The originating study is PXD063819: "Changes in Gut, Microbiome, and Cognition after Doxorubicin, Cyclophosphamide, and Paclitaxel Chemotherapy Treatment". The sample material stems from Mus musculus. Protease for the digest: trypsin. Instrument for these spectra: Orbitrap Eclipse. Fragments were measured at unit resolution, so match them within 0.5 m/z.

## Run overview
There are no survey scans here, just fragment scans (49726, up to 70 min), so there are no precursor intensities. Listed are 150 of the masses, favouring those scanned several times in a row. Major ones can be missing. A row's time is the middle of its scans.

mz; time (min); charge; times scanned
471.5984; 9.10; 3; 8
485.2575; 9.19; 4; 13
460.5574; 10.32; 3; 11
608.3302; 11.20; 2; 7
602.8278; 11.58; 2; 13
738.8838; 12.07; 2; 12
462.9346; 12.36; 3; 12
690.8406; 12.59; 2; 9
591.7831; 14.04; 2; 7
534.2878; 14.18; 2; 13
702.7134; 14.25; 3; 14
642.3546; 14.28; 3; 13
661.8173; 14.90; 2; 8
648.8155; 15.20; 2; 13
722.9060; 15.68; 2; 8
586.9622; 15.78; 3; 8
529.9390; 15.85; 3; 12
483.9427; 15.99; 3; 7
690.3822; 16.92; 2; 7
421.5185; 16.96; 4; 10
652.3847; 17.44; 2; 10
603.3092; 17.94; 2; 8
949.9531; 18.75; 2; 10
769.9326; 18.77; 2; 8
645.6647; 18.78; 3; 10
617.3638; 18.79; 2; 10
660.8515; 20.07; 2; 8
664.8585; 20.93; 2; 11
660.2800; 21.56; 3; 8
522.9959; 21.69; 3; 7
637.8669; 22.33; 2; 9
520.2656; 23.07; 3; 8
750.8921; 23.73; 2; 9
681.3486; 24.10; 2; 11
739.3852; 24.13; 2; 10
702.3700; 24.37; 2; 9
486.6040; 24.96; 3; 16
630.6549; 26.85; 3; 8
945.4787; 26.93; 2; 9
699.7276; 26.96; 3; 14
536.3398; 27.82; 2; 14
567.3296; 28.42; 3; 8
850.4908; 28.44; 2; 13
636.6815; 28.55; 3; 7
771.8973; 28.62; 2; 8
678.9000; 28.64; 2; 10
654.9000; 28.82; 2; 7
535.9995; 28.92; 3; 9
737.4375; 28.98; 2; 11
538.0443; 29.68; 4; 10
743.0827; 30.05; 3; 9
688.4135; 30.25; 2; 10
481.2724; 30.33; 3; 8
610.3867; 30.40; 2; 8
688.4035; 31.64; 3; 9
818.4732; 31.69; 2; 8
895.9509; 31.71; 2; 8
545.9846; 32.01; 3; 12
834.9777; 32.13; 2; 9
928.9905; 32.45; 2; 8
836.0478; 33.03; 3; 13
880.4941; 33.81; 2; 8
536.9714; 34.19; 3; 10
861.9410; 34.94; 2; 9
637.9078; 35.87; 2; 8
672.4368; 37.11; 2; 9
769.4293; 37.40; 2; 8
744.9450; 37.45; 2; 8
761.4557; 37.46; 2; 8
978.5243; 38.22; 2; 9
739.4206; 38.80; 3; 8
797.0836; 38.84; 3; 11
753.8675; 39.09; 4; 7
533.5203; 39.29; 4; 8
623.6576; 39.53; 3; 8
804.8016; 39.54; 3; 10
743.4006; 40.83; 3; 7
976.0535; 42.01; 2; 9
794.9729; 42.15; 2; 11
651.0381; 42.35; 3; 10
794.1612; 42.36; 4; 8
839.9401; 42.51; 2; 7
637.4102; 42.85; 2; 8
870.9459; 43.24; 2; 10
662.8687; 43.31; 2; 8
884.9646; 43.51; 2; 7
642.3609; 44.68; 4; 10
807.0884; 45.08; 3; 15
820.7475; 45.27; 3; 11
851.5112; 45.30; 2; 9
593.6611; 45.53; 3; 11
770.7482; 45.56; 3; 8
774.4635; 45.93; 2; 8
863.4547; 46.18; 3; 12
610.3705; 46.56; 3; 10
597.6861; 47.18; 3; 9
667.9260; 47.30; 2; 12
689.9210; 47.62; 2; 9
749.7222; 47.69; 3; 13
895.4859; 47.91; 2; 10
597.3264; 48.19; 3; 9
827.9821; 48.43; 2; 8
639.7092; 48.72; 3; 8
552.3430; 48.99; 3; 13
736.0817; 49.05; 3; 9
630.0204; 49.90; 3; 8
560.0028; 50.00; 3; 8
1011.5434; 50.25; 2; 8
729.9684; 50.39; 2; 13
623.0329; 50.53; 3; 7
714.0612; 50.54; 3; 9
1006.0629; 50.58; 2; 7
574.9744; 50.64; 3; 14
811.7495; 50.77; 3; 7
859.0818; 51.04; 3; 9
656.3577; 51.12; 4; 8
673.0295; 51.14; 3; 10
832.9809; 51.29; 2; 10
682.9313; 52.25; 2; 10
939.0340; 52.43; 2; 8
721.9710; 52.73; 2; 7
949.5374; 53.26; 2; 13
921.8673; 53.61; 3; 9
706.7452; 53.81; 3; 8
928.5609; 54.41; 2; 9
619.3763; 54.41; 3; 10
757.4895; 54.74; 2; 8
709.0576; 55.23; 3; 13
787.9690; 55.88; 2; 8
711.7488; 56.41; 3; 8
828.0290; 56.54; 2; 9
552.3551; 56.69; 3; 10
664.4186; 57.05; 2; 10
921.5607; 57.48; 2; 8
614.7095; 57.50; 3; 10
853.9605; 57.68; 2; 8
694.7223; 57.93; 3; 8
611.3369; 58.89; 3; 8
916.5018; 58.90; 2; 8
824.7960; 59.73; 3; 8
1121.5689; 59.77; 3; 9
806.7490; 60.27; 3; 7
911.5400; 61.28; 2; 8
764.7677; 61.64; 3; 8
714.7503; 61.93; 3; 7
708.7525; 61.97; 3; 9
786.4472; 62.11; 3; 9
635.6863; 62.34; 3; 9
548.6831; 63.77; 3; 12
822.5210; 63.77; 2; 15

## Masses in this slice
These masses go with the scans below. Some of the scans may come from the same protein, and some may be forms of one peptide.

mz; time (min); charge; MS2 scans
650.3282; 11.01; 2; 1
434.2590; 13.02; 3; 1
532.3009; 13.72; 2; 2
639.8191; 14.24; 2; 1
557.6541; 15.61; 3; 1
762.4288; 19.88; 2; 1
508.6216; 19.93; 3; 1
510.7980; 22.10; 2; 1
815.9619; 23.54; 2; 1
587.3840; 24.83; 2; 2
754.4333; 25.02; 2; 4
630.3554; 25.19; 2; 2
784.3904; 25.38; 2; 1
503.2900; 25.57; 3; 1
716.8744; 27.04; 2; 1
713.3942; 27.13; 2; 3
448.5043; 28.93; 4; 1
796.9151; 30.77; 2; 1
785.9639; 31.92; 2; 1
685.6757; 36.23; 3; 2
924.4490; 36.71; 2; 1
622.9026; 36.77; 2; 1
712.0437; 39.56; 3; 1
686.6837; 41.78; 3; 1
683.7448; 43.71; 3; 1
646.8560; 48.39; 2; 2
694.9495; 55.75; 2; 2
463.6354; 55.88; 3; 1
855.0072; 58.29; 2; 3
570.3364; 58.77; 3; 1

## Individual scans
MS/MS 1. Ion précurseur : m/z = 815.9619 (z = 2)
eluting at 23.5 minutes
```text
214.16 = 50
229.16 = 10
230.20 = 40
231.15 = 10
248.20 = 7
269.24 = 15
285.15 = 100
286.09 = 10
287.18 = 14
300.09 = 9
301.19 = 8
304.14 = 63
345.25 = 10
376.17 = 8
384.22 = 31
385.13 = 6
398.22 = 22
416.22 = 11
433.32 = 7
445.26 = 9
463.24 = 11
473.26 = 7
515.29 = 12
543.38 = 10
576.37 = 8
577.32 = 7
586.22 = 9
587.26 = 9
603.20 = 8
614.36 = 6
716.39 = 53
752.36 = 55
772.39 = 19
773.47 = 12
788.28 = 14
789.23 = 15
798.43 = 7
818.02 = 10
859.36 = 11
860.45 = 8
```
Call: [TMT6plex]-DGANSNAPVLSK[TMT6plex] (prob. 90%)
Ions assigned:
| m/z | ion |
|---|---|
| 345.25 | b1 |
| 376.17 | y1 |
| 384.22 | b2-H2O |
| 445.26 | a3 or y2-H2O |
| 463.24 | y2 |
| 473.26 | b3 |
| 576.37 | y3 |
| 587.26 | b4 |
| 772.39 | y5 |
| 773.47 | y5 iso1 |
| 788.28 | b6 |
| 859.36 | b7 |
| 860.45 | b7 iso1 |

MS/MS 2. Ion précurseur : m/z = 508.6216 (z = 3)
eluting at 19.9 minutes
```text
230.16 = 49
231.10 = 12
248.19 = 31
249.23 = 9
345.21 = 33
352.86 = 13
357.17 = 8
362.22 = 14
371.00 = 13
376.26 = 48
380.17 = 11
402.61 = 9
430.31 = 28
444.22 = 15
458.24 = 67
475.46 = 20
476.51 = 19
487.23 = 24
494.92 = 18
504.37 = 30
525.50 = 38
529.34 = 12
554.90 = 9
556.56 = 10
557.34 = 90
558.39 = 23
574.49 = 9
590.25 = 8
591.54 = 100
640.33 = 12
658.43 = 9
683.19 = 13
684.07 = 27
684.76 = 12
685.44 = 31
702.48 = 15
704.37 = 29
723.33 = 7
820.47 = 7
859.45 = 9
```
Call: [TMT6plex]-DIVM[Oxidation]TQSQK[TMT6plex] (prob. 99%)
Ions assigned:
| m/z | ion |
|---|---|
| 345.21 | b1 |
| 352.86 | b4++ |
| 376.26 | y1 |
| 430.31 | a2 |
| 458.24 | b2 |
| 504.37 | y2 |
| 529.34 | a3 |
| 557.34 | b3 |
| 558.39 | b3 iso1 |
| 590.25 | y8++ |
| 591.54 | y3 |
| 704.37 | b4 |
| 820.47 | y5 |

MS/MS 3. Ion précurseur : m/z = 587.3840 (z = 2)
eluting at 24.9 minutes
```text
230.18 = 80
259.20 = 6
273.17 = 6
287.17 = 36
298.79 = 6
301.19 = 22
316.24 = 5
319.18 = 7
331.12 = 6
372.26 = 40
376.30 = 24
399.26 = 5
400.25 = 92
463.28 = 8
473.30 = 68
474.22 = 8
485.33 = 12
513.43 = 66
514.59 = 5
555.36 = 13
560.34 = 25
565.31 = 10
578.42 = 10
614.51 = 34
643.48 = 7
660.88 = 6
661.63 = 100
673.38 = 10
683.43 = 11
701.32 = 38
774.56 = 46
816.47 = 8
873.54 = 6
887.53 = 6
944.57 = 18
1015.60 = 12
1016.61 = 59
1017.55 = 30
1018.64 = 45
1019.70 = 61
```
Call: [TMT6plex]-GIITSPK[TMT6plex] (prob. 99%)
Ions assigned:
| m/z | ion |
|---|---|
| 259.20 | a1 |
| 287.17 | b1 |
| 331.12 | y4++ |
| 372.26 | a2 |
| 376.30 | y1 |
| 400.25 | b2 |
| 473.30 | y2 |
| 474.22 | y2 iso1 |
| 485.33 | a3 |
| 513.43 | b3 |
| 514.59 | b3 iso1 |
| 560.34 | y3 |
| 578.42 | prec-H2O++ |
| 614.51 | b4 |
| 643.48 | y4-H2O |
| 683.43 | b5-H2O |
| 701.32 | b5 |
| 774.56 | y5 |
| 887.53 | y6 |

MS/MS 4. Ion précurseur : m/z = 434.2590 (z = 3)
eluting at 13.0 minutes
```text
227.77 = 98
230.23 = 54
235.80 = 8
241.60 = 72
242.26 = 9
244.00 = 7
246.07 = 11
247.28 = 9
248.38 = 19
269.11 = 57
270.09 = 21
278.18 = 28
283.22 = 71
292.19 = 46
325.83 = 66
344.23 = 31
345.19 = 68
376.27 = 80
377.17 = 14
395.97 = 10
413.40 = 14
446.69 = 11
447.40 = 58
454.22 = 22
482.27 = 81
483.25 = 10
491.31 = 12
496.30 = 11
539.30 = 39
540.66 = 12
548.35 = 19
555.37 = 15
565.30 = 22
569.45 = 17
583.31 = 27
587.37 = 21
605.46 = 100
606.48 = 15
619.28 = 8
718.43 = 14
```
Call: [TMT6plex]-DHTLGTAK[TMT6plex] (prob. 99%)
Ions assigned:
| m/z | ion |
|---|---|
| 241.60 | b2++ |
| 292.19 | b3++ |
| 345.19 | b1 |
| 376.27 | y1 |
| 447.40 | y2 |
| 454.22 | b7-H2O++ or a2 |
| 482.27 | b2 |
| 483.25 | b2 iso1 |
| 548.35 | y3 |
| 555.37 | a3 |
| 565.30 | b3-H2O |
| 583.31 | b3 |
| 587.37 | y4-H2O |
| 605.46 | y4 |
| 606.48 | y4 iso1 |
| 718.43 | y5 |

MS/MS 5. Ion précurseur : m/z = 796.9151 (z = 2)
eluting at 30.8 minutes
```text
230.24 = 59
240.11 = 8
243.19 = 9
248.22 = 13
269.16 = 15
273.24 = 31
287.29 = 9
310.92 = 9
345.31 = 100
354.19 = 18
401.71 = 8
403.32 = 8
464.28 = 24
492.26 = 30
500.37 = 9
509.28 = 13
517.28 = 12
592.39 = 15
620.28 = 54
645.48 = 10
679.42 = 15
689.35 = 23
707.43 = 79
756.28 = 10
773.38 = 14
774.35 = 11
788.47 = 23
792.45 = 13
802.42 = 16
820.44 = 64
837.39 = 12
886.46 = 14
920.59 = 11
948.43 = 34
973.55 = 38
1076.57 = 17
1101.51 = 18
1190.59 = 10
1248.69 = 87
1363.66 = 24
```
Call: [TMT6plex]-DFQSLQQNVER (prob. 99%)
Ions assigned:
| m/z | ion |
|---|---|
| 345.31 | b1 |
| 403.32 | y3 |
| 464.28 | a2 |
| 492.26 | b2 |
| 517.28 | y4 |
| 592.39 | a3 |
| 620.28 | b3 |
| 679.42 | a4 |
| 689.35 | b4-H2O |
| 707.43 | b4 |
| 756.28 | y6-NH3 |
| 773.38 | y6 |
| 792.45 | a5 |
| 802.42 | b5-H2O |
| 820.44 | b5 |
| 886.46 | y7 |
| 948.43 | b6 |
| 973.55 | y8 |
| 1076.57 | b7 |
| 1101.51 | y9 |
| 1190.59 | b8 |
| 1248.69 | y10 |

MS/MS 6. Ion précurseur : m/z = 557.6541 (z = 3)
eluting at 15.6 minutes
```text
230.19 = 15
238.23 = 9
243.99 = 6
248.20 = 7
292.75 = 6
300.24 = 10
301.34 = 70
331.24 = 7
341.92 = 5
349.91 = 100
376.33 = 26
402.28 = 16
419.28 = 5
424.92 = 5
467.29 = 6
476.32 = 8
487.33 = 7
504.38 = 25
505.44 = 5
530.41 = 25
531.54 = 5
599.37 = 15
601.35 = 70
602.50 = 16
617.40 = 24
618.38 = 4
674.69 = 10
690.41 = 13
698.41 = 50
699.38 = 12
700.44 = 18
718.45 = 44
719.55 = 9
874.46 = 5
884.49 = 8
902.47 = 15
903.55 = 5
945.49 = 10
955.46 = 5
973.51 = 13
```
Call: [TMT6plex]-TAQSTPSAPPQK[TMT6plex] (prob. 99%)
Ions assigned:
| m/z | ion |
|---|---|
| 301.34 | y3++ |
| 331.24 | b1 |
| 349.91 | y4++ |
| 376.33 | y1 |
| 402.28 | b2 |
| 504.38 | y2 |
| 505.44 | y2 iso1 |
| 530.41 | b3 |
| 531.54 | b3 iso1 |
| 599.37 | b4-H2O |
| 601.35 | y3 |
| 602.50 | y3 iso1 |
| 617.40 | b4 |
| 618.38 | b4 iso1 |
| 690.41 | a5 |
| 698.41 | y4 |
| 699.38 | y4 iso1 |
| 700.44 | b5-H2O |
| 718.45 | b5 |
| 719.55 | b5 iso1 |
| 884.49 | b7-H2O |
| 902.47 | b7 |
| 903.55 | b7 iso1 |
| 955.46 | b8-H2O |
| 973.51 | b8 |

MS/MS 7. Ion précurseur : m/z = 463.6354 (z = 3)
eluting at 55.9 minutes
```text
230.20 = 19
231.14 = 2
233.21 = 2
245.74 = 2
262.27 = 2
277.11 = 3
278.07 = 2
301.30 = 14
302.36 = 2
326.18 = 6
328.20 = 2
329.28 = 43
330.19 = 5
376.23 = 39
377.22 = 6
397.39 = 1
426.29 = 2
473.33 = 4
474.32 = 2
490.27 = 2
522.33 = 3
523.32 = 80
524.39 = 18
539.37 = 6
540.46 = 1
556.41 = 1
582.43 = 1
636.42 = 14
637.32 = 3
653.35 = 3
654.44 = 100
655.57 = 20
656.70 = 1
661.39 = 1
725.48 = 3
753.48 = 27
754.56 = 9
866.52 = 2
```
Call: [TMT6plex]-VPLDVIFK[TMT6plex] (prob. 99%)
Ions assigned:
| m/z | ion |
|---|---|
| 262.27 | y2++ |
| 301.30 | a1 |
| 329.28 | b1 |
| 376.23 | y1 |
| 426.29 | b2 |
| 473.33 | y6-H2O++ |
| 523.32 | y2 |
| 524.39 | y2 iso1 |
| 539.37 | b3 |
| 540.46 | b3 iso1 |
| 636.42 | y3 |
| 637.32 | y3 iso1 |
| 654.44 | b4 |
| 655.57 | b4 iso1 |
| 753.48 | b5 |
| 754.56 | b5 iso1 |
| 866.52 | b6 |

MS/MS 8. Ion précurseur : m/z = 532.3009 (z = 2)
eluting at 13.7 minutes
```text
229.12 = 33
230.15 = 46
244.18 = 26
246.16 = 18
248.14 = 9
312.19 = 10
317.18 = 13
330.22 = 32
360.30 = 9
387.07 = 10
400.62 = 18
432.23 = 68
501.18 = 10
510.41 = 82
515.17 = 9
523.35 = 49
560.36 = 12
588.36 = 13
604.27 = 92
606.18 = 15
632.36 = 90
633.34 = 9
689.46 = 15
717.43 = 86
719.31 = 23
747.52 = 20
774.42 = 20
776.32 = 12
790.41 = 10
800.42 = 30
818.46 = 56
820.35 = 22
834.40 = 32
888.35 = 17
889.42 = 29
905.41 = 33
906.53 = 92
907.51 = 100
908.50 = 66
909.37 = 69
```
Call: [TMT6plex]-SDTALTAR (prob. 99%)
Ions assigned:
| m/z | ion |
|---|---|
| 246.16 | y2 |
| 317.18 | b1 |
| 330.22 | y3-NH3 |
| 432.23 | b2 |
| 515.17 | b3-H2O |
| 523.35 | prec-H2O++ |
| 604.27 | b4 |
| 632.36 | y6 |
| 633.34 | y6 iso1 |
| 717.43 | b5 |
| 747.52 | y7 |
| 790.41 | a6 |
| 800.42 | b6-H2O |
| 818.46 | b6 |
| 889.42 | b7 |

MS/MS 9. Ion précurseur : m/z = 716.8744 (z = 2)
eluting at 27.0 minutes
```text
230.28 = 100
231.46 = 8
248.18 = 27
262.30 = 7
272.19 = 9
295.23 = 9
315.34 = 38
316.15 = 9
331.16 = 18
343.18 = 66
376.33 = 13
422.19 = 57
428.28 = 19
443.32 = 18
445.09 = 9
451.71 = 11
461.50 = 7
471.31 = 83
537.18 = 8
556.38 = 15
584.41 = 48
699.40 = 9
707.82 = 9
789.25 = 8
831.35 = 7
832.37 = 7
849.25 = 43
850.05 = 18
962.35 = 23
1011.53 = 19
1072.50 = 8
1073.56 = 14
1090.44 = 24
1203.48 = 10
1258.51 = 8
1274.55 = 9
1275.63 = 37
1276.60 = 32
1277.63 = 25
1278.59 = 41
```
Call: [TMT6plex]-LQLPSQDC[Carbamidomethyl]SR (prob. 99%)
Ions assigned:
| m/z | ion |
|---|---|
| 262.30 | y2 |
| 315.34 | a1 |
| 343.18 | b1 |
| 422.19 | y3 |
| 443.32 | a2 |
| 471.31 | b2 |
| 537.18 | y4 |
| 556.38 | a3 |
| 584.41 | b3 |
| 707.82 | prec-H2O++ |
| 831.35 | y7-H2O |
| 832.37 | y7-NH3 |
| 849.25 | y7 |
| 962.35 | y8 |
| 1011.53 | b7 |
| 1072.50 | y9-H2O |
| 1090.44 | y9 |
| 1258.51 | b9 |

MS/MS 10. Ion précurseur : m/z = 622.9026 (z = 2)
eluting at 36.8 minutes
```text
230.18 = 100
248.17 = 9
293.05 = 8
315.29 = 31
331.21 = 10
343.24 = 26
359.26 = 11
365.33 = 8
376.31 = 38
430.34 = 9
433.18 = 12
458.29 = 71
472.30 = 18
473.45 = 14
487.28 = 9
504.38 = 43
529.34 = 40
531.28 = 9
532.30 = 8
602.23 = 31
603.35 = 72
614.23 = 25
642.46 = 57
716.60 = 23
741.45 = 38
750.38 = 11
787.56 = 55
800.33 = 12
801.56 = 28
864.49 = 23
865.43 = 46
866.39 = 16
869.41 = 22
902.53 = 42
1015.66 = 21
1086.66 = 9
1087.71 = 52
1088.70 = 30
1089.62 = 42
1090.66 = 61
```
Call: [TMT6plex]-IDALVQK[TMT6plex] (prob. 99%)
Ions assigned:
| m/z | ion |
|---|---|
| 315.29 | a1 |
| 343.24 | b1 |
| 376.31 | y1 |
| 430.34 | a2 |
| 458.29 | b2 |
| 487.28 | y2-NH3 |
| 504.38 | y2 |
| 529.34 | b3 |
| 603.35 | y3 |
| 614.23 | prec-H2O++ |
| 642.46 | b4 |
| 716.60 | y4 |
| 741.45 | b5 |
| 787.56 | y5 |
| 869.41 | b6 |
| 902.53 | y6 |

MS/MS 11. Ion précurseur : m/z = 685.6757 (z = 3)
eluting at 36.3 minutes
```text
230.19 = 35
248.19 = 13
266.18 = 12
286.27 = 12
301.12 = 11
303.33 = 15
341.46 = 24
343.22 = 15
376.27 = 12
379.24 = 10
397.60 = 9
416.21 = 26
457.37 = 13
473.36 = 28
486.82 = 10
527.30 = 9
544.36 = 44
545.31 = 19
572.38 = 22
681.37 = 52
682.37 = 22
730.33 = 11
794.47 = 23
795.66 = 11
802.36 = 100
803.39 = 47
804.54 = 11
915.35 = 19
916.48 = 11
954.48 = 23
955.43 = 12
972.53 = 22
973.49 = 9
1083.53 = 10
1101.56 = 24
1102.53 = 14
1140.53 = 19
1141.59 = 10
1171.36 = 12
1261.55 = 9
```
Call: [TMT6plex]-LNDDDLGEC[Carbamidomethyl]LHQIQR (prob. 99%)
Ions assigned:
| m/z | ion |
|---|---|
| 341.46 | y5++ |
| 343.22 | b1 |
| 416.21 | y3 |
| 457.37 | b2 |
| 486.82 | b7++ |
| 527.30 | y4-NH3 |
| 544.36 | y4 |
| 545.31 | y4 iso1 |
| 572.38 | b3 |
| 681.37 | y5 |
| 682.37 | y5 iso1 |
| 794.47 | y6 |
| 795.66 | y6 iso1 |
| 802.36 | b5 |
| 803.39 | b5 iso1 |
| 915.35 | b6 |
| 916.48 | b6 iso1 |
| 954.48 | y7 |
| 955.43 | y7 iso1 |
| 972.53 | b7 |
| 973.49 | b7 iso1 |
| 1083.53 | y8 |
| 1101.56 | b8 |
| 1102.53 | b8 iso1 |
| 1140.53 | y9 |
| 1141.59 | y9 iso1 |
| 1261.55 | b9 |

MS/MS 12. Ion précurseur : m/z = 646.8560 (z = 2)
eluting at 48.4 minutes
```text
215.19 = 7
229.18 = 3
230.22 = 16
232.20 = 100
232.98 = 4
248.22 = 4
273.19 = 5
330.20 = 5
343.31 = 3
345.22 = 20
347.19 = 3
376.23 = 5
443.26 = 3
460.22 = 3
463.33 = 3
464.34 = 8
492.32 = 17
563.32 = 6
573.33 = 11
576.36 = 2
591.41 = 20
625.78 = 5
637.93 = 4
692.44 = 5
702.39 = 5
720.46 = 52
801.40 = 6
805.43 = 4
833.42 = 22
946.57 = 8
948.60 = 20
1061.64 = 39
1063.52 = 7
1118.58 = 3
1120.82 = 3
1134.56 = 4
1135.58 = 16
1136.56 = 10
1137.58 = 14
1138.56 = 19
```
Call: [TMT6plex]-DFVEILDGR (prob. 99%)
Ions assigned:
| m/z | ion |
|---|---|
| 215.19 | y2-NH3 |
| 232.20 | y2 |
| 330.20 | y3-NH3 |
| 345.22 | b1 |
| 347.19 | y3 |
| 443.26 | y4-NH3 |
| 460.22 | y4 |
| 464.34 | a2 |
| 492.32 | b2 |
| 563.32 | a3 |
| 573.33 | y5 or b3-H2O |
| 591.41 | b3 |
| 637.93 | prec-H2O++ |
| 692.44 | a4 |
| 720.46 | b4 |
| 801.40 | y7 |
| 805.43 | a5 |
| 833.42 | b5 |
| 946.57 | b6 |
| 948.60 | y8 |
| 1061.64 | b7 |
| 1118.58 | b8 |

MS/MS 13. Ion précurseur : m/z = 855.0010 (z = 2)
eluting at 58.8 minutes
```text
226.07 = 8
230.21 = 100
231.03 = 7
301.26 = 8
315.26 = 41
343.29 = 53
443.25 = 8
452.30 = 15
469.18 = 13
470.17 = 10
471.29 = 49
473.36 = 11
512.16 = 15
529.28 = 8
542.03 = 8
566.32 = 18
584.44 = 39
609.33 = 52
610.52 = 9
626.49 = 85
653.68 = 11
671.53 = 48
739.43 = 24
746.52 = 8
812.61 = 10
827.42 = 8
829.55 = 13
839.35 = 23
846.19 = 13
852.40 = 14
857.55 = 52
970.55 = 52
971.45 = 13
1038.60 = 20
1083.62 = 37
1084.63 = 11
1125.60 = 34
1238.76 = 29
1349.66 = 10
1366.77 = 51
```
Call: [TMT6plex]-IQLSWLLPPQER (prob. 99%)
Ions assigned:
| m/z | ion |
|---|---|
| 315.26 | a1 |
| 343.29 | b1 |
| 443.25 | a2 |
| 471.29 | b2 |
| 529.28 | y4 |
| 566.32 | b3-H2O |
| 584.44 | b3 |
| 609.33 | y5-NH3 |
| 610.52 | y5-NH3 iso1 |
| 626.49 | y5 |
| 671.53 | b4 |
| 739.43 | y6 |
| 829.55 | a5 |
| 846.19 | prec-H2O++ |
| 852.40 | y7 |
| 857.55 | b5 |
| 970.55 | b6 |
| 971.45 | b6 iso1 |
| 1038.60 | y8 |
| 1083.62 | b7 |
| 1084.63 | b7 iso1 |
| 1125.60 | y9 |
| 1238.76 | y10 |
| 1349.66 | y11-NH3 |
| 1366.77 | y11 |

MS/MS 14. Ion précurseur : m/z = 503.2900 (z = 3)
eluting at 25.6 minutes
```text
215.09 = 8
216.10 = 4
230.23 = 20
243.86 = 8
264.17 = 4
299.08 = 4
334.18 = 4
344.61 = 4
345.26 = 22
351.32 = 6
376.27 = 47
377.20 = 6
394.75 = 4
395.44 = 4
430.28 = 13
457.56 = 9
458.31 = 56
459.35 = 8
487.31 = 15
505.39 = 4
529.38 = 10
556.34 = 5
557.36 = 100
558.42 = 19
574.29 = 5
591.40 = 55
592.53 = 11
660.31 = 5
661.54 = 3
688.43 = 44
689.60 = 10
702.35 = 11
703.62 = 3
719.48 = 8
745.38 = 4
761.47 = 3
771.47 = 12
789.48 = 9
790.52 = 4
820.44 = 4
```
Relative to scan 2, the neutral mass is about 15.99 Da lighter. The peaks in common include that scan's b1, b2, b3, y1, y3 and y5. Shifted by that mass: scan 2's b4 to 688.43.
Call: [TMT6plex]-DIVMTQSQK[TMT6plex] (prob. 99%)
Ions assigned:
| m/z | ion |
|---|---|
| 345.26 | b1 |
| 351.32 | y4-H2O++ |
| 376.27 | y1 |
| 377.20 | y1 iso1 |
| 395.44 | b5++ |
| 430.28 | a2 |
| 458.31 | b2 |
| 487.31 | y2-NH3 |
| 529.38 | a3 |
| 557.36 | b3 |
| 558.42 | b3 iso1 |
| 591.40 | y3 |
| 592.53 | y3 iso1 |
| 688.43 | b4 |
| 689.60 | b4 iso1 |
| 719.48 | y4 |
| 771.47 | b5-H2O |
| 789.48 | b5 |
| 790.52 | b5 iso1 |
| 820.44 | y5 |

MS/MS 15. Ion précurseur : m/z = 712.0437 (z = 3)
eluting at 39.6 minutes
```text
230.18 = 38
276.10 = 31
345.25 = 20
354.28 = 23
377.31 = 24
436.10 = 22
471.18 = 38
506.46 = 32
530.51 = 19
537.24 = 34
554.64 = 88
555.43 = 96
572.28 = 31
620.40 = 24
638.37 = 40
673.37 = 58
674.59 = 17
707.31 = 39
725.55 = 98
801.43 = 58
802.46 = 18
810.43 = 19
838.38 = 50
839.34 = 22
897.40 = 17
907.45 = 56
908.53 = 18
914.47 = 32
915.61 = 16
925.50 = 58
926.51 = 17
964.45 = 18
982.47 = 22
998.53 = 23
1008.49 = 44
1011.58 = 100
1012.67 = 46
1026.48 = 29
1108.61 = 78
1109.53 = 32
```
Call: [TMT6plex]-FC[Carbamidomethyl]TSLSTPPLQTTGPAAR (prob. 99%)
Ions assigned:
| m/z | ion |
|---|---|
| 377.31 | b1 |
| 471.18 | y5 |
| 506.46 | y10++ |
| 537.24 | b2 |
| 554.64 | y11++ |
| 572.28 | y6 |
| 620.40 | b3-H2O |
| 638.37 | b3 |
| 673.37 | y7 |
| 707.31 | b4-H2O |
| 801.43 | y8 |
| 802.46 | y8 iso1 |
| 810.43 | a5 |
| 838.38 | b5 |
| 839.34 | b5 iso1 |
| 897.40 | a6 or y9-NH3 |
| 907.45 | b6-H2O |
| 908.53 | b6-H2O iso1 |
| 914.47 | y9 |
| 915.61 | y9 iso1 |
| 925.50 | b6 |
| 926.51 | b6 iso1 |
| 998.53 | a7 |
| 1008.49 | b7-H2O |
| 1011.58 | y10 |
| 1012.67 | y10 iso1 |
| 1026.48 | b7 |
| 1108.61 | y11 |
| 1109.53 | y11 iso1 |

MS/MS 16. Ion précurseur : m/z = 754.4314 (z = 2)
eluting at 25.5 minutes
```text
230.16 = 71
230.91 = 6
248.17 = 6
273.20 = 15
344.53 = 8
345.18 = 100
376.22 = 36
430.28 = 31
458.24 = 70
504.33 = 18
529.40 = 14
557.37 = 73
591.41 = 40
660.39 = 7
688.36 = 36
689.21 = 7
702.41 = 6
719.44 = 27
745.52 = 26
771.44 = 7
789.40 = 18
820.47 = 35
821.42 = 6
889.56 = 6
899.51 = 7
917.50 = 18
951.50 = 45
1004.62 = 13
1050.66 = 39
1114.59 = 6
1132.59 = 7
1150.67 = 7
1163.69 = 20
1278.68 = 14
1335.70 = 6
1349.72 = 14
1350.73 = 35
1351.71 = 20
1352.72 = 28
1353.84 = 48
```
Same neutral mass as scan 14, in a different charge state and at about the same time. The peaks in common include that scan's b2, b3, b4, b5, y1, y3, y4 and y5.
Call: [TMT6plex]-DIVMTQSQK[TMT6plex] (prob. 99%)
Ions assigned:
| m/z | ion |
|---|---|
| 345.18 | b1 |
| 376.22 | y1 |
| 430.28 | a2 |
| 458.24 | b2 |
| 504.33 | y2 |
| 529.40 | a3 |
| 557.37 | b3 |
| 591.41 | y3 |
| 660.39 | a4 |
| 688.36 | b4 |
| 689.21 | b4 iso1 |
| 702.41 | y4-NH3 |
| 719.44 | y4 |
| 745.52 | prec-H2O++ |
| 771.44 | b5-H2O |
| 789.40 | b5 |
| 820.47 | y5 |
| 821.42 | y5 iso1 |
| 889.56 | a6 |
| 899.51 | b6-H2O |
| 917.50 | b6 |
| 951.50 | y6 |
| 1004.62 | b7 |
| 1050.66 | y7 |
| 1114.59 | b8-H2O |
| 1132.59 | b8 |
| 1163.69 | y8 |

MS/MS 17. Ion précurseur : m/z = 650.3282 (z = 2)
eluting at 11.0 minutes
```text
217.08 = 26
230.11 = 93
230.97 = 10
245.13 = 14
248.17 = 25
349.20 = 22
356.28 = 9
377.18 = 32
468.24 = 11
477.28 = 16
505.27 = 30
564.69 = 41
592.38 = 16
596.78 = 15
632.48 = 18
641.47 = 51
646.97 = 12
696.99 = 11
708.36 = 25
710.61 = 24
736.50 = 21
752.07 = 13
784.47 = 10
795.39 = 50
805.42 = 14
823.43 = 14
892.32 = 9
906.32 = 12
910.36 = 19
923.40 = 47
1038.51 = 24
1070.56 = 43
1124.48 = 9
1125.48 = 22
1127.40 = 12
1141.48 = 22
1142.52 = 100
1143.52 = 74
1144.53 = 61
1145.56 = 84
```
Call: [TMT6plex]-FQSGSSSQSR (prob. 99%)
Ions assigned:
| m/z | ion |
|---|---|
| 245.13 | y2-NH3 |
| 349.20 | a1 |
| 377.18 | b1 |
| 477.28 | y4 or a2 |
| 505.27 | b2 |
| 592.38 | b3 |
| 632.48 | b4-NH3 |
| 641.47 | prec-H2O++ |
| 708.36 | y7 |
| 736.50 | b5 |
| 795.39 | y8 |
| 805.42 | b6-H2O |
| 823.43 | b6 |
| 906.32 | y9-NH3 |
| 910.36 | b7 |
| 923.40 | y9 |
| 1038.51 | b8 |
| 1125.48 | b9 |

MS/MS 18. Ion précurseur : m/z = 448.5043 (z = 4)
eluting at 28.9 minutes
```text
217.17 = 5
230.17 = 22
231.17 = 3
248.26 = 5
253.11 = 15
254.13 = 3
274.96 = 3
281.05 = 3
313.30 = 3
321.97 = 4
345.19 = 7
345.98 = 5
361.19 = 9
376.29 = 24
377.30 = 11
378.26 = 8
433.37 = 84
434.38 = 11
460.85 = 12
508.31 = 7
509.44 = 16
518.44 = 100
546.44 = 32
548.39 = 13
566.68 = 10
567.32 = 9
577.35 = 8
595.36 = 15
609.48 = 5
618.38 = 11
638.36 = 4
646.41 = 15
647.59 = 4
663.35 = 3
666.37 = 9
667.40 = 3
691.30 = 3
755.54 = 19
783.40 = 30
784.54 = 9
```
Call: [TMT6plex]-DGPFHHDPILGK[TMT6plex] (prob. 99%)
Ions assigned:
| m/z | ion |
|---|---|
| 217.17 | y2++ |
| 345.19 | b1 |
| 376.29 | y1 |
| 433.37 | y2 |
| 434.38 | y2 iso1 |
| 460.85 | b6++ |
| 509.44 | b7-H2O++ |
| 518.44 | b7++ |
| 546.44 | y3 |
| 566.68 | b8++ |
| 618.38 | a4 |
| 646.41 | b4 |
| 647.59 | b4 iso1 |
| 783.40 | b5 |
| 784.54 | b5 iso1 |

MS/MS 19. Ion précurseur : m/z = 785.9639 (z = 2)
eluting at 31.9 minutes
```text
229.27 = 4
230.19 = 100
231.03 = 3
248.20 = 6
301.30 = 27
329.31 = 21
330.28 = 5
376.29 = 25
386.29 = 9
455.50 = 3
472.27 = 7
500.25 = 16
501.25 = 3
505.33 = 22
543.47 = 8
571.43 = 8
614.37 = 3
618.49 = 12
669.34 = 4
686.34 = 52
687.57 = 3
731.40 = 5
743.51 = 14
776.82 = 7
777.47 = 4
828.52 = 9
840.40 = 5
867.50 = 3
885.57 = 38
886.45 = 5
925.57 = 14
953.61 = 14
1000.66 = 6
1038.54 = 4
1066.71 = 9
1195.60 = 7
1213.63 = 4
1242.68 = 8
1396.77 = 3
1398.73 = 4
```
Call: [TMT6plex]-VGNADGPLIEK[TMT6plex] (prob. 99%)
Ions assigned:
| m/z | ion |
|---|---|
| 301.30 | a1 |
| 329.31 | b1 |
| 376.29 | y1 |
| 386.29 | b2 |
| 472.27 | a3 |
| 500.25 | b3 |
| 501.25 | b3 iso1 |
| 505.33 | y2 |
| 543.47 | a4 |
| 571.43 | b4 |
| 618.49 | y3 |
| 669.34 | b5-NH3 |
| 686.34 | b5 |
| 731.40 | y4 |
| 743.51 | b6 |
| 828.52 | y5 |
| 840.40 | b7 |
| 867.50 | y6-H2O |
| 885.57 | y6 |
| 886.45 | y6 iso1 |
| 925.57 | a8 |
| 953.61 | b8 |
| 1000.66 | y7 |
| 1038.54 | a9 |
| 1066.71 | b9 |
| 1195.60 | b10 |
| 1242.68 | y10 |

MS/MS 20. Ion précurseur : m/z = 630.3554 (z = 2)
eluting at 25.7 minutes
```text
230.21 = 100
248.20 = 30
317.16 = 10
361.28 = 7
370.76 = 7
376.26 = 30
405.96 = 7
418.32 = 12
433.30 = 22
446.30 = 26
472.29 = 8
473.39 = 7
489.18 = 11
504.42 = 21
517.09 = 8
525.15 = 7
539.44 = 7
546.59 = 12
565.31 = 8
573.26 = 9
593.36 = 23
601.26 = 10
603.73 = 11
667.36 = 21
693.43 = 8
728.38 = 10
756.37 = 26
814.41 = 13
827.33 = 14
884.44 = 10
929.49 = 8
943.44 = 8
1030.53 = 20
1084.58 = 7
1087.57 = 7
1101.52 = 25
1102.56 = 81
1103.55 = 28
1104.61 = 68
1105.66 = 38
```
Call: [TMT6plex]-SEFYAGK[TMT6plex] (prob. 99%)
Ions assigned:
| m/z | ion |
|---|---|
| 317.16 | b1 |
| 376.26 | y1 |
| 418.32 | a2 |
| 433.30 | y2 |
| 446.30 | b2 |
| 472.29 | y6++ |
| 504.42 | y3 |
| 565.31 | a3 |
| 593.36 | b3 |
| 667.36 | y4 |
| 728.38 | a4 |
| 756.37 | b4 |
| 814.41 | y5 |
| 827.33 | b5 |
| 884.44 | b6 |
| 943.44 | y6 |

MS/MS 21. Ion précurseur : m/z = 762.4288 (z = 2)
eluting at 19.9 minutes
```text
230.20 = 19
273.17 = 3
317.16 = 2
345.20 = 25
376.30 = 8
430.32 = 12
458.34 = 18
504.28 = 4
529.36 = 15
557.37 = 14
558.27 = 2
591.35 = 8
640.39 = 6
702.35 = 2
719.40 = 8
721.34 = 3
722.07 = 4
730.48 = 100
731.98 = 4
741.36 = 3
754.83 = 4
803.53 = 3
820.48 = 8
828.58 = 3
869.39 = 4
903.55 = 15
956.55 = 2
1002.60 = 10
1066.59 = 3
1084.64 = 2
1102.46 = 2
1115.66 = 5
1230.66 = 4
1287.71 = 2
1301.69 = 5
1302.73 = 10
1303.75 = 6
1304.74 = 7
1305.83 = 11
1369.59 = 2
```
Same neutral mass as scan 2, at another charge and at about the same time. Shared peaks include scan 2's b1, b2, b3, y1, y2, y3 and y5.
Call: [TMT6plex]-DIVM[Oxidation]TQSQK[TMT6plex] (prob. 99%)
Ions assigned:
| m/z | ion |
|---|---|
| 317.16 | a1 |
| 345.20 | b1 |
| 376.30 | y1 |
| 430.32 | a2 |
| 458.34 | b2 |
| 504.28 | y2 |
| 529.36 | a3 |
| 557.37 | b3 |
| 558.27 | b3 iso1 |
| 591.35 | y3 |
| 702.35 | y4-NH3 |
| 719.40 | y4 |
| 803.53 | y5-NH3 |
| 820.48 | y5 |
| 1002.60 | b7-H2O |
| 1066.59 | y7 |

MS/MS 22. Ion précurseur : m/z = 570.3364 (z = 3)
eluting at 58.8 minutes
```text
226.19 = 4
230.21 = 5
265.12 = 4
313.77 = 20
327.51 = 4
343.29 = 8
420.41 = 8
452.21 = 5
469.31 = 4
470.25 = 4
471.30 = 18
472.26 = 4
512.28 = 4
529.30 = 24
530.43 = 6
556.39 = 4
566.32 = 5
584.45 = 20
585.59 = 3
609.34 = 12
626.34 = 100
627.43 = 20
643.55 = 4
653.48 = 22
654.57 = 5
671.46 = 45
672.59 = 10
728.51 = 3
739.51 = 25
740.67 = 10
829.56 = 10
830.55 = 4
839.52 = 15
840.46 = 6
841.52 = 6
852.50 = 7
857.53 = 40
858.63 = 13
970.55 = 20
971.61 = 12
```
Same neutral mass as scan 13, at another charge and at about the same time. The peaks in common include that scan's b3, b4, b5, b6, y4, y5, y6 and y7.
Call: [TMT6plex]-IQLSWLLPPQER (prob. 99%)
Ions assigned:
| m/z | ion |
|---|---|
| 265.12 | y4++ |
| 313.77 | y5++ |
| 343.29 | b1 |
| 471.30 | b2 |
| 472.26 | b2 iso1 |
| 512.28 | y4-NH3 |
| 529.30 | y4 |
| 530.43 | y4 iso1 |
| 556.39 | a3 |
| 566.32 | b3-H2O |
| 584.45 | b3 |
| 585.59 | b3 iso1 |
| 609.34 | y5-NH3 |
| 626.34 | y5 |
| 627.43 | y5 iso1 |
| 653.48 | b4-H2O |
| 654.57 | b4-H2O iso1 |
| 671.46 | b4 |
| 672.59 | b4 iso1 |
| 739.51 | y6 |
| 740.67 | y6 iso1 |
| 829.56 | a5 |
| 839.52 | b5-H2O |
| 852.50 | y7 |
| 857.53 | b5 |
| 858.63 | b5 iso1 |
| 970.55 | b6 |
| 971.61 | b6 iso1 |

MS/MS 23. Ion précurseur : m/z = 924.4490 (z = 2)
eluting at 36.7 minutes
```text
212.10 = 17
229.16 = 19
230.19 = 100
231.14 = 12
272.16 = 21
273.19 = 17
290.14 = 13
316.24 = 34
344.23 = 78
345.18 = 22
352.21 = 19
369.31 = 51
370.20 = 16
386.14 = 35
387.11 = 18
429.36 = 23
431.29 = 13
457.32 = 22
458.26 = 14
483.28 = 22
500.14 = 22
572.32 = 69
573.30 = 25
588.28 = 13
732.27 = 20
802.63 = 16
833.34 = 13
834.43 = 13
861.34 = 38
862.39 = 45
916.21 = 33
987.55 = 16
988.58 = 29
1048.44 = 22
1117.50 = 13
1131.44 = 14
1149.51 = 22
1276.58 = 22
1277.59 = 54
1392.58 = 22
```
Call: [TMT6plex]-NLDC[Carbamidomethyl]EWTLSNPNR (prob. 99%)
Ions assigned:
| m/z | ion |
|---|---|
| 272.16 | y2-NH3 |
| 316.24 | a1 |
| 344.23 | b1 |
| 386.14 | y3 |
| 429.36 | a2 |
| 457.32 | b2 |
| 483.28 | y4-NH3 |
| 500.14 | y4 |
| 572.32 | b3 |
| 573.30 | b3 iso1 |
| 732.27 | b4 |
| 833.34 | a5 |
| 861.34 | b5 |
| 987.55 | y8 |
| 1131.44 | b7-NH3 |
| 1276.58 | y10 |

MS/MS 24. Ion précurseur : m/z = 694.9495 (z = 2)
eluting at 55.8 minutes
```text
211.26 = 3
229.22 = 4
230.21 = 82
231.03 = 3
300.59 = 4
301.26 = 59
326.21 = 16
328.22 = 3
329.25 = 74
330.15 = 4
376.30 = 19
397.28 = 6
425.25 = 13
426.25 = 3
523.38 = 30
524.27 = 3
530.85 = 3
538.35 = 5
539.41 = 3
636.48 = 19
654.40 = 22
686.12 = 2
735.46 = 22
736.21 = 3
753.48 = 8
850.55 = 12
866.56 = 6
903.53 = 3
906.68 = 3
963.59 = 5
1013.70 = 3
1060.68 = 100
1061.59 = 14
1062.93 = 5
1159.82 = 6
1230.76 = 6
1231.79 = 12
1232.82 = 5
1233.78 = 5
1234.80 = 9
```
Same neutral mass as scan 7, in a different charge state and at about the same time. Recurring here: that scan's b1, b3, b4, b5, b6, y1, y2 and y3.
Call: [TMT6plex]-VPLDVIFK[TMT6plex] (prob. 99%)
Ions assigned:
| m/z | ion |
|---|---|
| 301.26 | a1 |
| 329.25 | b1 |
| 376.30 | y1 |
| 523.38 | y2 |
| 524.27 | y2 iso1 |
| 530.85 | y7++ |
| 539.41 | b3 |
| 636.48 | y3 |
| 654.40 | b4 |
| 686.12 | prec-H2O++ |
| 735.46 | y4 |
| 753.48 | b5 |
| 850.55 | y5 |
| 866.56 | b6 |
| 963.59 | y6 |
| 1013.70 | b7 |
| 1060.68 | y7 |
| 1061.59 | y7 iso1 |

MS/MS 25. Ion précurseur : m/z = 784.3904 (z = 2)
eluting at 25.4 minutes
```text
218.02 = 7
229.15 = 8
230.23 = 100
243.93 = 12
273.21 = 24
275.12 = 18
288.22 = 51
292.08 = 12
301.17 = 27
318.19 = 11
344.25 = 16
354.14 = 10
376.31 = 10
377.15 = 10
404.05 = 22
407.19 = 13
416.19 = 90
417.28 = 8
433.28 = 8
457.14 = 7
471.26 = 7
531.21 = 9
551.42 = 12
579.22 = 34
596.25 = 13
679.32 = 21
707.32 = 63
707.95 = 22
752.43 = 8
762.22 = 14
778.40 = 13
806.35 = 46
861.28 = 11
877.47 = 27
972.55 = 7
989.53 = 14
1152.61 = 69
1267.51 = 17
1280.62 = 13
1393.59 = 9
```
Call: [TMT6plex]-ADYQVAC[Carbamidomethyl]GGELR (prob. 99%)
Ions assigned:
| m/z | ion |
|---|---|
| 273.21 | a1 |
| 288.22 | y2 |
| 301.17 | b1 |
| 416.19 | b2 |
| 457.14 | y4-NH3 |
| 531.21 | y5 |
| 551.42 | a3 |
| 579.22 | b3 |
| 679.32 | a4 |
| 707.32 | b4 |
| 762.22 | y7 |
| 778.40 | a5 |
| 806.35 | b5 |
| 861.28 | y8 |
| 877.47 | b6 |
| 972.55 | y9-NH3 |
| 989.53 | y9 |
| 1152.61 | y10 |
| 1267.51 | y11 |
| 1280.62 | b10 |
| 1393.59 | b11 |

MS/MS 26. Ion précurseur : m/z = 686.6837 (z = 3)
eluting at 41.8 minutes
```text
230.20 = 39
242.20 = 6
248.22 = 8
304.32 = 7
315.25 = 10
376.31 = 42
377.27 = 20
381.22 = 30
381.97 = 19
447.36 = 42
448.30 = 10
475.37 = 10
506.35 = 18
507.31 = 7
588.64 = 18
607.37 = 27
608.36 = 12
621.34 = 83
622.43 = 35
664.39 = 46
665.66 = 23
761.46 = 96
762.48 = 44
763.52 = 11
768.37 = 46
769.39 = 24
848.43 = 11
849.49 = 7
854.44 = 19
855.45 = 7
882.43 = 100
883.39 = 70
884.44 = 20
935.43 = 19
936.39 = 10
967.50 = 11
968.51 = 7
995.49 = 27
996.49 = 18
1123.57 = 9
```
Call: [TMT6plex]-FEDFNLQSSPGC[Carbamidomethyl]AK[TMT6plex] (prob. 99%)
Ions assigned:
| m/z | ion |
|---|---|
| 304.32 | y3++ |
| 376.31 | y1 |
| 381.22 | y5++ |
| 447.36 | y2 |
| 448.30 | y2 iso1 |
| 506.35 | b2 |
| 507.31 | b2 iso1 |
| 588.64 | y9++ |
| 607.37 | y3 |
| 608.36 | y3 iso1 |
| 621.34 | b3 |
| 622.43 | b3 iso1 |
| 664.39 | y4 |
| 761.46 | y5 |
| 762.48 | y5 iso1 |
| 768.37 | b4 |
| 769.39 | b4 iso1 |
| 848.43 | y6 |
| 849.49 | y6 iso1 |
| 854.44 | a5 |
| 882.43 | b5 |
| 883.39 | b5 iso1 |
| 935.43 | y7 |
| 936.39 | y7 iso1 |
| 967.50 | a6 |
| 995.49 | b6 |
| 996.49 | b6 iso1 |
| 1123.57 | b7 |

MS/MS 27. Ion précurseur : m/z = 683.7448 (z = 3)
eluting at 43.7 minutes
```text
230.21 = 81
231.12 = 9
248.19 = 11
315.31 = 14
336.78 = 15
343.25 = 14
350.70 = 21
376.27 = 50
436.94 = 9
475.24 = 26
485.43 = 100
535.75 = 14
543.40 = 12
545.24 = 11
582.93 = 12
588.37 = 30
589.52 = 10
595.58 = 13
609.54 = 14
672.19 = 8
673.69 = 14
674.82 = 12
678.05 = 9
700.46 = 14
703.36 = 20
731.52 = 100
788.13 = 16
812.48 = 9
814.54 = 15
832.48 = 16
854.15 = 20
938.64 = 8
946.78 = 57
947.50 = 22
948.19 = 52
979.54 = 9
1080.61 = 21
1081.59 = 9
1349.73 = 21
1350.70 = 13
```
Call: [TMT6plex]-LK[TMT6plex]PGDTFEDLVK[TMT6plex] (prob. 99%)
Ions assigned:
| m/z | ion |
|---|---|
| 315.31 | a1 |
| 343.25 | b1 |
| 350.70 | b2++ |
| 376.27 | y1 |
| 475.24 | y2 |
| 485.43 | b5++ |
| 535.75 | b6++ |
| 588.37 | y3 |
| 589.52 | y3 iso1 |
| 609.54 | b7++ |
| 673.69 | b8++ |
| 678.05 | prec-H2O+++ |
| 700.46 | b2 |
| 703.36 | y4 |
| 731.52 | b9++ |
| 788.13 | b10++ |
| 814.54 | y5-H2O |
| 832.48 | y5 |
| 854.15 | y11++ |
| 979.54 | y6 |
| 1080.61 | y7 |
| 1081.59 | y7 iso1 |
| 1349.73 | y10 |
| 1350.70 | y10 iso1 |

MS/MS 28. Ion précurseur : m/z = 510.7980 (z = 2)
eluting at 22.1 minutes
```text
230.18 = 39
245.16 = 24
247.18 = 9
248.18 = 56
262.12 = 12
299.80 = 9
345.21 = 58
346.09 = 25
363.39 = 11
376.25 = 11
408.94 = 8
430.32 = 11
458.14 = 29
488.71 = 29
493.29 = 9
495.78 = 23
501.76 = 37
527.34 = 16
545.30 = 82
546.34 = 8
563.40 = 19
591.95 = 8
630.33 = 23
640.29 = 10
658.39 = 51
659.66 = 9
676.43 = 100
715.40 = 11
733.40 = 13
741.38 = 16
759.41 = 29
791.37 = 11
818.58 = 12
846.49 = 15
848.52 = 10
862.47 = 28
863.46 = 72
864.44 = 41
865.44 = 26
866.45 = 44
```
Call: [TMT6plex]-DLSITSR (prob. 99%)
Ions assigned:
| m/z | ion |
|---|---|
| 245.16 | y2-NH3 |
| 262.12 | y2 |
| 345.21 | b1 |
| 430.32 | a2 |
| 458.14 | b2 |
| 501.76 | prec-H2O++ |
| 527.34 | b3-H2O |
| 545.30 | b3 |
| 546.34 | b3 iso1 |
| 563.40 | y5 |
| 658.39 | b4 |
| 676.43 | y6 |
| 741.38 | b5-H2O |
| 759.41 | b5 |
| 846.49 | b6 |

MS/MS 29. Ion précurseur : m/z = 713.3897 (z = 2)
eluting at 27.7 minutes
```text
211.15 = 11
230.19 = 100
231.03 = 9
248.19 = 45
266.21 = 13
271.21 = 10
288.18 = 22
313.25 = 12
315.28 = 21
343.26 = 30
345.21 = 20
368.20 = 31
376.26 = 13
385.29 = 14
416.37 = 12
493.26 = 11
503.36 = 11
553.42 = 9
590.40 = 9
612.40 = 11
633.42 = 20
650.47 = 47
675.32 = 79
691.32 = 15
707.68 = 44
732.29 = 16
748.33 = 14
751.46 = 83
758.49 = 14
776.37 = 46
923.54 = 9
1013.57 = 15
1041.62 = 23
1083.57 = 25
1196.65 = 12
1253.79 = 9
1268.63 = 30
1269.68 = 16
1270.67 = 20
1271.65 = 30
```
Call: [TMT6plex]-LC[Carbamidomethyl]GDTPPAPIR (prob. 99%)
Ions assigned:
| m/z | ion |
|---|---|
| 271.21 | y2-NH3 |
| 288.18 | y2 |
| 315.28 | a1 |
| 343.26 | b1 |
| 368.20 | y3-NH3 |
| 376.26 | y7++ |
| 385.29 | y3 |
| 503.36 | b2 |
| 553.42 | y5 |
| 633.42 | y6-NH3 |
| 650.47 | y6 |
| 675.32 | b4 |
| 751.46 | y7 |
| 776.37 | b5 |
| 923.54 | y9 |
| 1013.57 | a8 |
| 1041.62 | b8 |
| 1083.57 | y10 |

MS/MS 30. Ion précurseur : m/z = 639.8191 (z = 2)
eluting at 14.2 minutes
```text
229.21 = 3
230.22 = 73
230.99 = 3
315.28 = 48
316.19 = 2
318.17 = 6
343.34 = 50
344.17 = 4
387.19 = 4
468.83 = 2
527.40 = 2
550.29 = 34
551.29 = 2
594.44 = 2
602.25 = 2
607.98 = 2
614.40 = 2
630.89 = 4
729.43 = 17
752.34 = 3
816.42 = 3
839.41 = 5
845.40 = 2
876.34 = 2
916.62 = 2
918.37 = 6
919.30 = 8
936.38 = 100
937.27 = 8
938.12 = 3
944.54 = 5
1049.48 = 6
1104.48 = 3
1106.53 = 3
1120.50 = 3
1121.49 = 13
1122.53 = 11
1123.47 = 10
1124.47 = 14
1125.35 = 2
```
Call: [TMT6plex]-IPSSDSQC[Carbamidomethyl]R (prob. 99%)
Ions assigned:
| m/z | ion |
|---|---|
| 315.28 | a1 |
| 318.17 | y2-NH3 |
| 343.34 | b1 |
| 468.83 | y8++ |
| 527.40 | b3 |
| 550.29 | y4 |
| 551.29 | y4 iso1 |
| 614.40 | b4 |
| 630.89 | prec-H2O++ |
| 729.43 | b5 |
| 752.34 | y6 |
| 816.42 | b6 |
| 839.41 | y7 |
| 916.62 | a7 |
| 918.37 | y8-H2O |
| 919.30 | y8-NH3 |
| 936.38 | y8 |
| 937.27 | y8 iso1 |
| 944.54 | b7 |
| 1104.48 | b8 |

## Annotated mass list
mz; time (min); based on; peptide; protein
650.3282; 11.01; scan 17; [TMT6plex]-FQSGSSSQSR; Cubn
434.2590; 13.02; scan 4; [TMT6plex]-DHTLGTAK[TMT6plex]; Malrd1
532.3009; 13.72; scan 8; [TMT6plex]-SDTALTAR; Cubn
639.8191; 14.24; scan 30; [TMT6plex]-IPSSDSQC[Carbamidomethyl]R; Cubn
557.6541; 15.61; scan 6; [TMT6plex]-TAQSTPSAPPQK[TMT6plex]; Ptprf
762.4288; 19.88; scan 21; [TMT6plex]-DIVM[Oxidation]TQSQK[TMT6plex]; Igkv6-13
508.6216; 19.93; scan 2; [TMT6plex]-DIVM[Oxidation]TQSQK[TMT6plex]; Igkv6-13
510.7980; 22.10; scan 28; [TMT6plex]-DLSITSR; Malrd1
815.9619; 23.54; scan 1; [TMT6plex]-DGANSNAPVLSK[TMT6plex]; Cubn
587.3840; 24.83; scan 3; [TMT6plex]-GIITSPK[TMT6plex]; Cubn (or a close relative)
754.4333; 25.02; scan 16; [TMT6plex]-DIVMTQSQK[TMT6plex]; Igkv6-13
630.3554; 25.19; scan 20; [TMT6plex]-SEFYAGK[TMT6plex]; Serpina3n
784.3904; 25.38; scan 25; [TMT6plex]-ADYQVAC[Carbamidomethyl]GGELR; Cubn
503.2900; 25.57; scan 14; [TMT6plex]-DIVMTQSQK[TMT6plex]; Igkv6-13
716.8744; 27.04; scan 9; [TMT6plex]-LQLPSQDC[Carbamidomethyl]SR; Cubn
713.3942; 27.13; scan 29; [TMT6plex]-LC[Carbamidomethyl]GDTPPAPIR; Cubn
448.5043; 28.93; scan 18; [TMT6plex]-DGPFHHDPILGK[TMT6plex]; Cubn
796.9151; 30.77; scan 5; [TMT6plex]-DFQSLQQNVER; Cubn
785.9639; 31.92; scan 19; [TMT6plex]-VGNADGPLIEK[TMT6plex]; Cubn
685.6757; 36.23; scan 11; [TMT6plex]-LNDDDLGEC[Carbamidomethyl]LHQIQR; Cubn
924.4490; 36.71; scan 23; [TMT6plex]-NLDC[Carbamidomethyl]EWTLSNPNR; Cubn
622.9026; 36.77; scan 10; [TMT6plex]-IDALVQK[TMT6plex]; Cubn
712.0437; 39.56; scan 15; [TMT6plex]-FC[Carbamidomethyl]TSLSTPPLQTTGPAAR; Cubn
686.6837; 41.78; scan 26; [TMT6plex]-FEDFNLQSSPGC[Carbamidomethyl]AK[TMT6plex]; Cubn
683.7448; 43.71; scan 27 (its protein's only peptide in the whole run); [TMT6plex]-LK[TMT6plex]PGDTFEDLVK[TMT6plex]; Ano9 (rests on one peptide)
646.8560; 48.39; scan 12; [TMT6plex]-DFVEILDGR; Cubn (or a close relative)
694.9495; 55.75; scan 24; [TMT6plex]-VPLDVIFK[TMT6plex]; Lamp2
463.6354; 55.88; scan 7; [TMT6plex]-VPLDVIFK[TMT6plex]; Lamp2
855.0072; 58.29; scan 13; [TMT6plex]-IQLSWLLPPQER; Ptprf
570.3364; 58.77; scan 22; [TMT6plex]-IQLSWLLPPQER; Ptprf

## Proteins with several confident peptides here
- Scans 1, 3, 5, 8, 9, 10, 11, 12, 15, 17, 18, 19, 23, 25, 26, 29 and 30: 17 peptides of Cubilin (Cubn, Q9JLB4). These scans cover residues 70-84, 120-130, 652-681, 800-806, 811-822, 1145-1152, 1239-1249, 1601-1610, 1678-1686, 2101-2107, 2284-2295, 2379-2392, 2596-2608, 2637-2647, 2853-2861 and 3325-3334 of its 3623 residues. 2 of the peptides could also come from a close relative.
- Scans 4 and 28: 2 peptides of MAM and LDL-receptor class A domain-containing protein 1 (Malrd1, A2AJX4). These scans cover residues 867-874 and 953-959 of its 2123 residues.
- Scans 6, 13 and 22: 2 peptides of Receptor-type tyrosine-protein phosphatase F (Ptprf, A2A8L5). These scans cover residues 528-539 and 601-612 of its 1898 residues.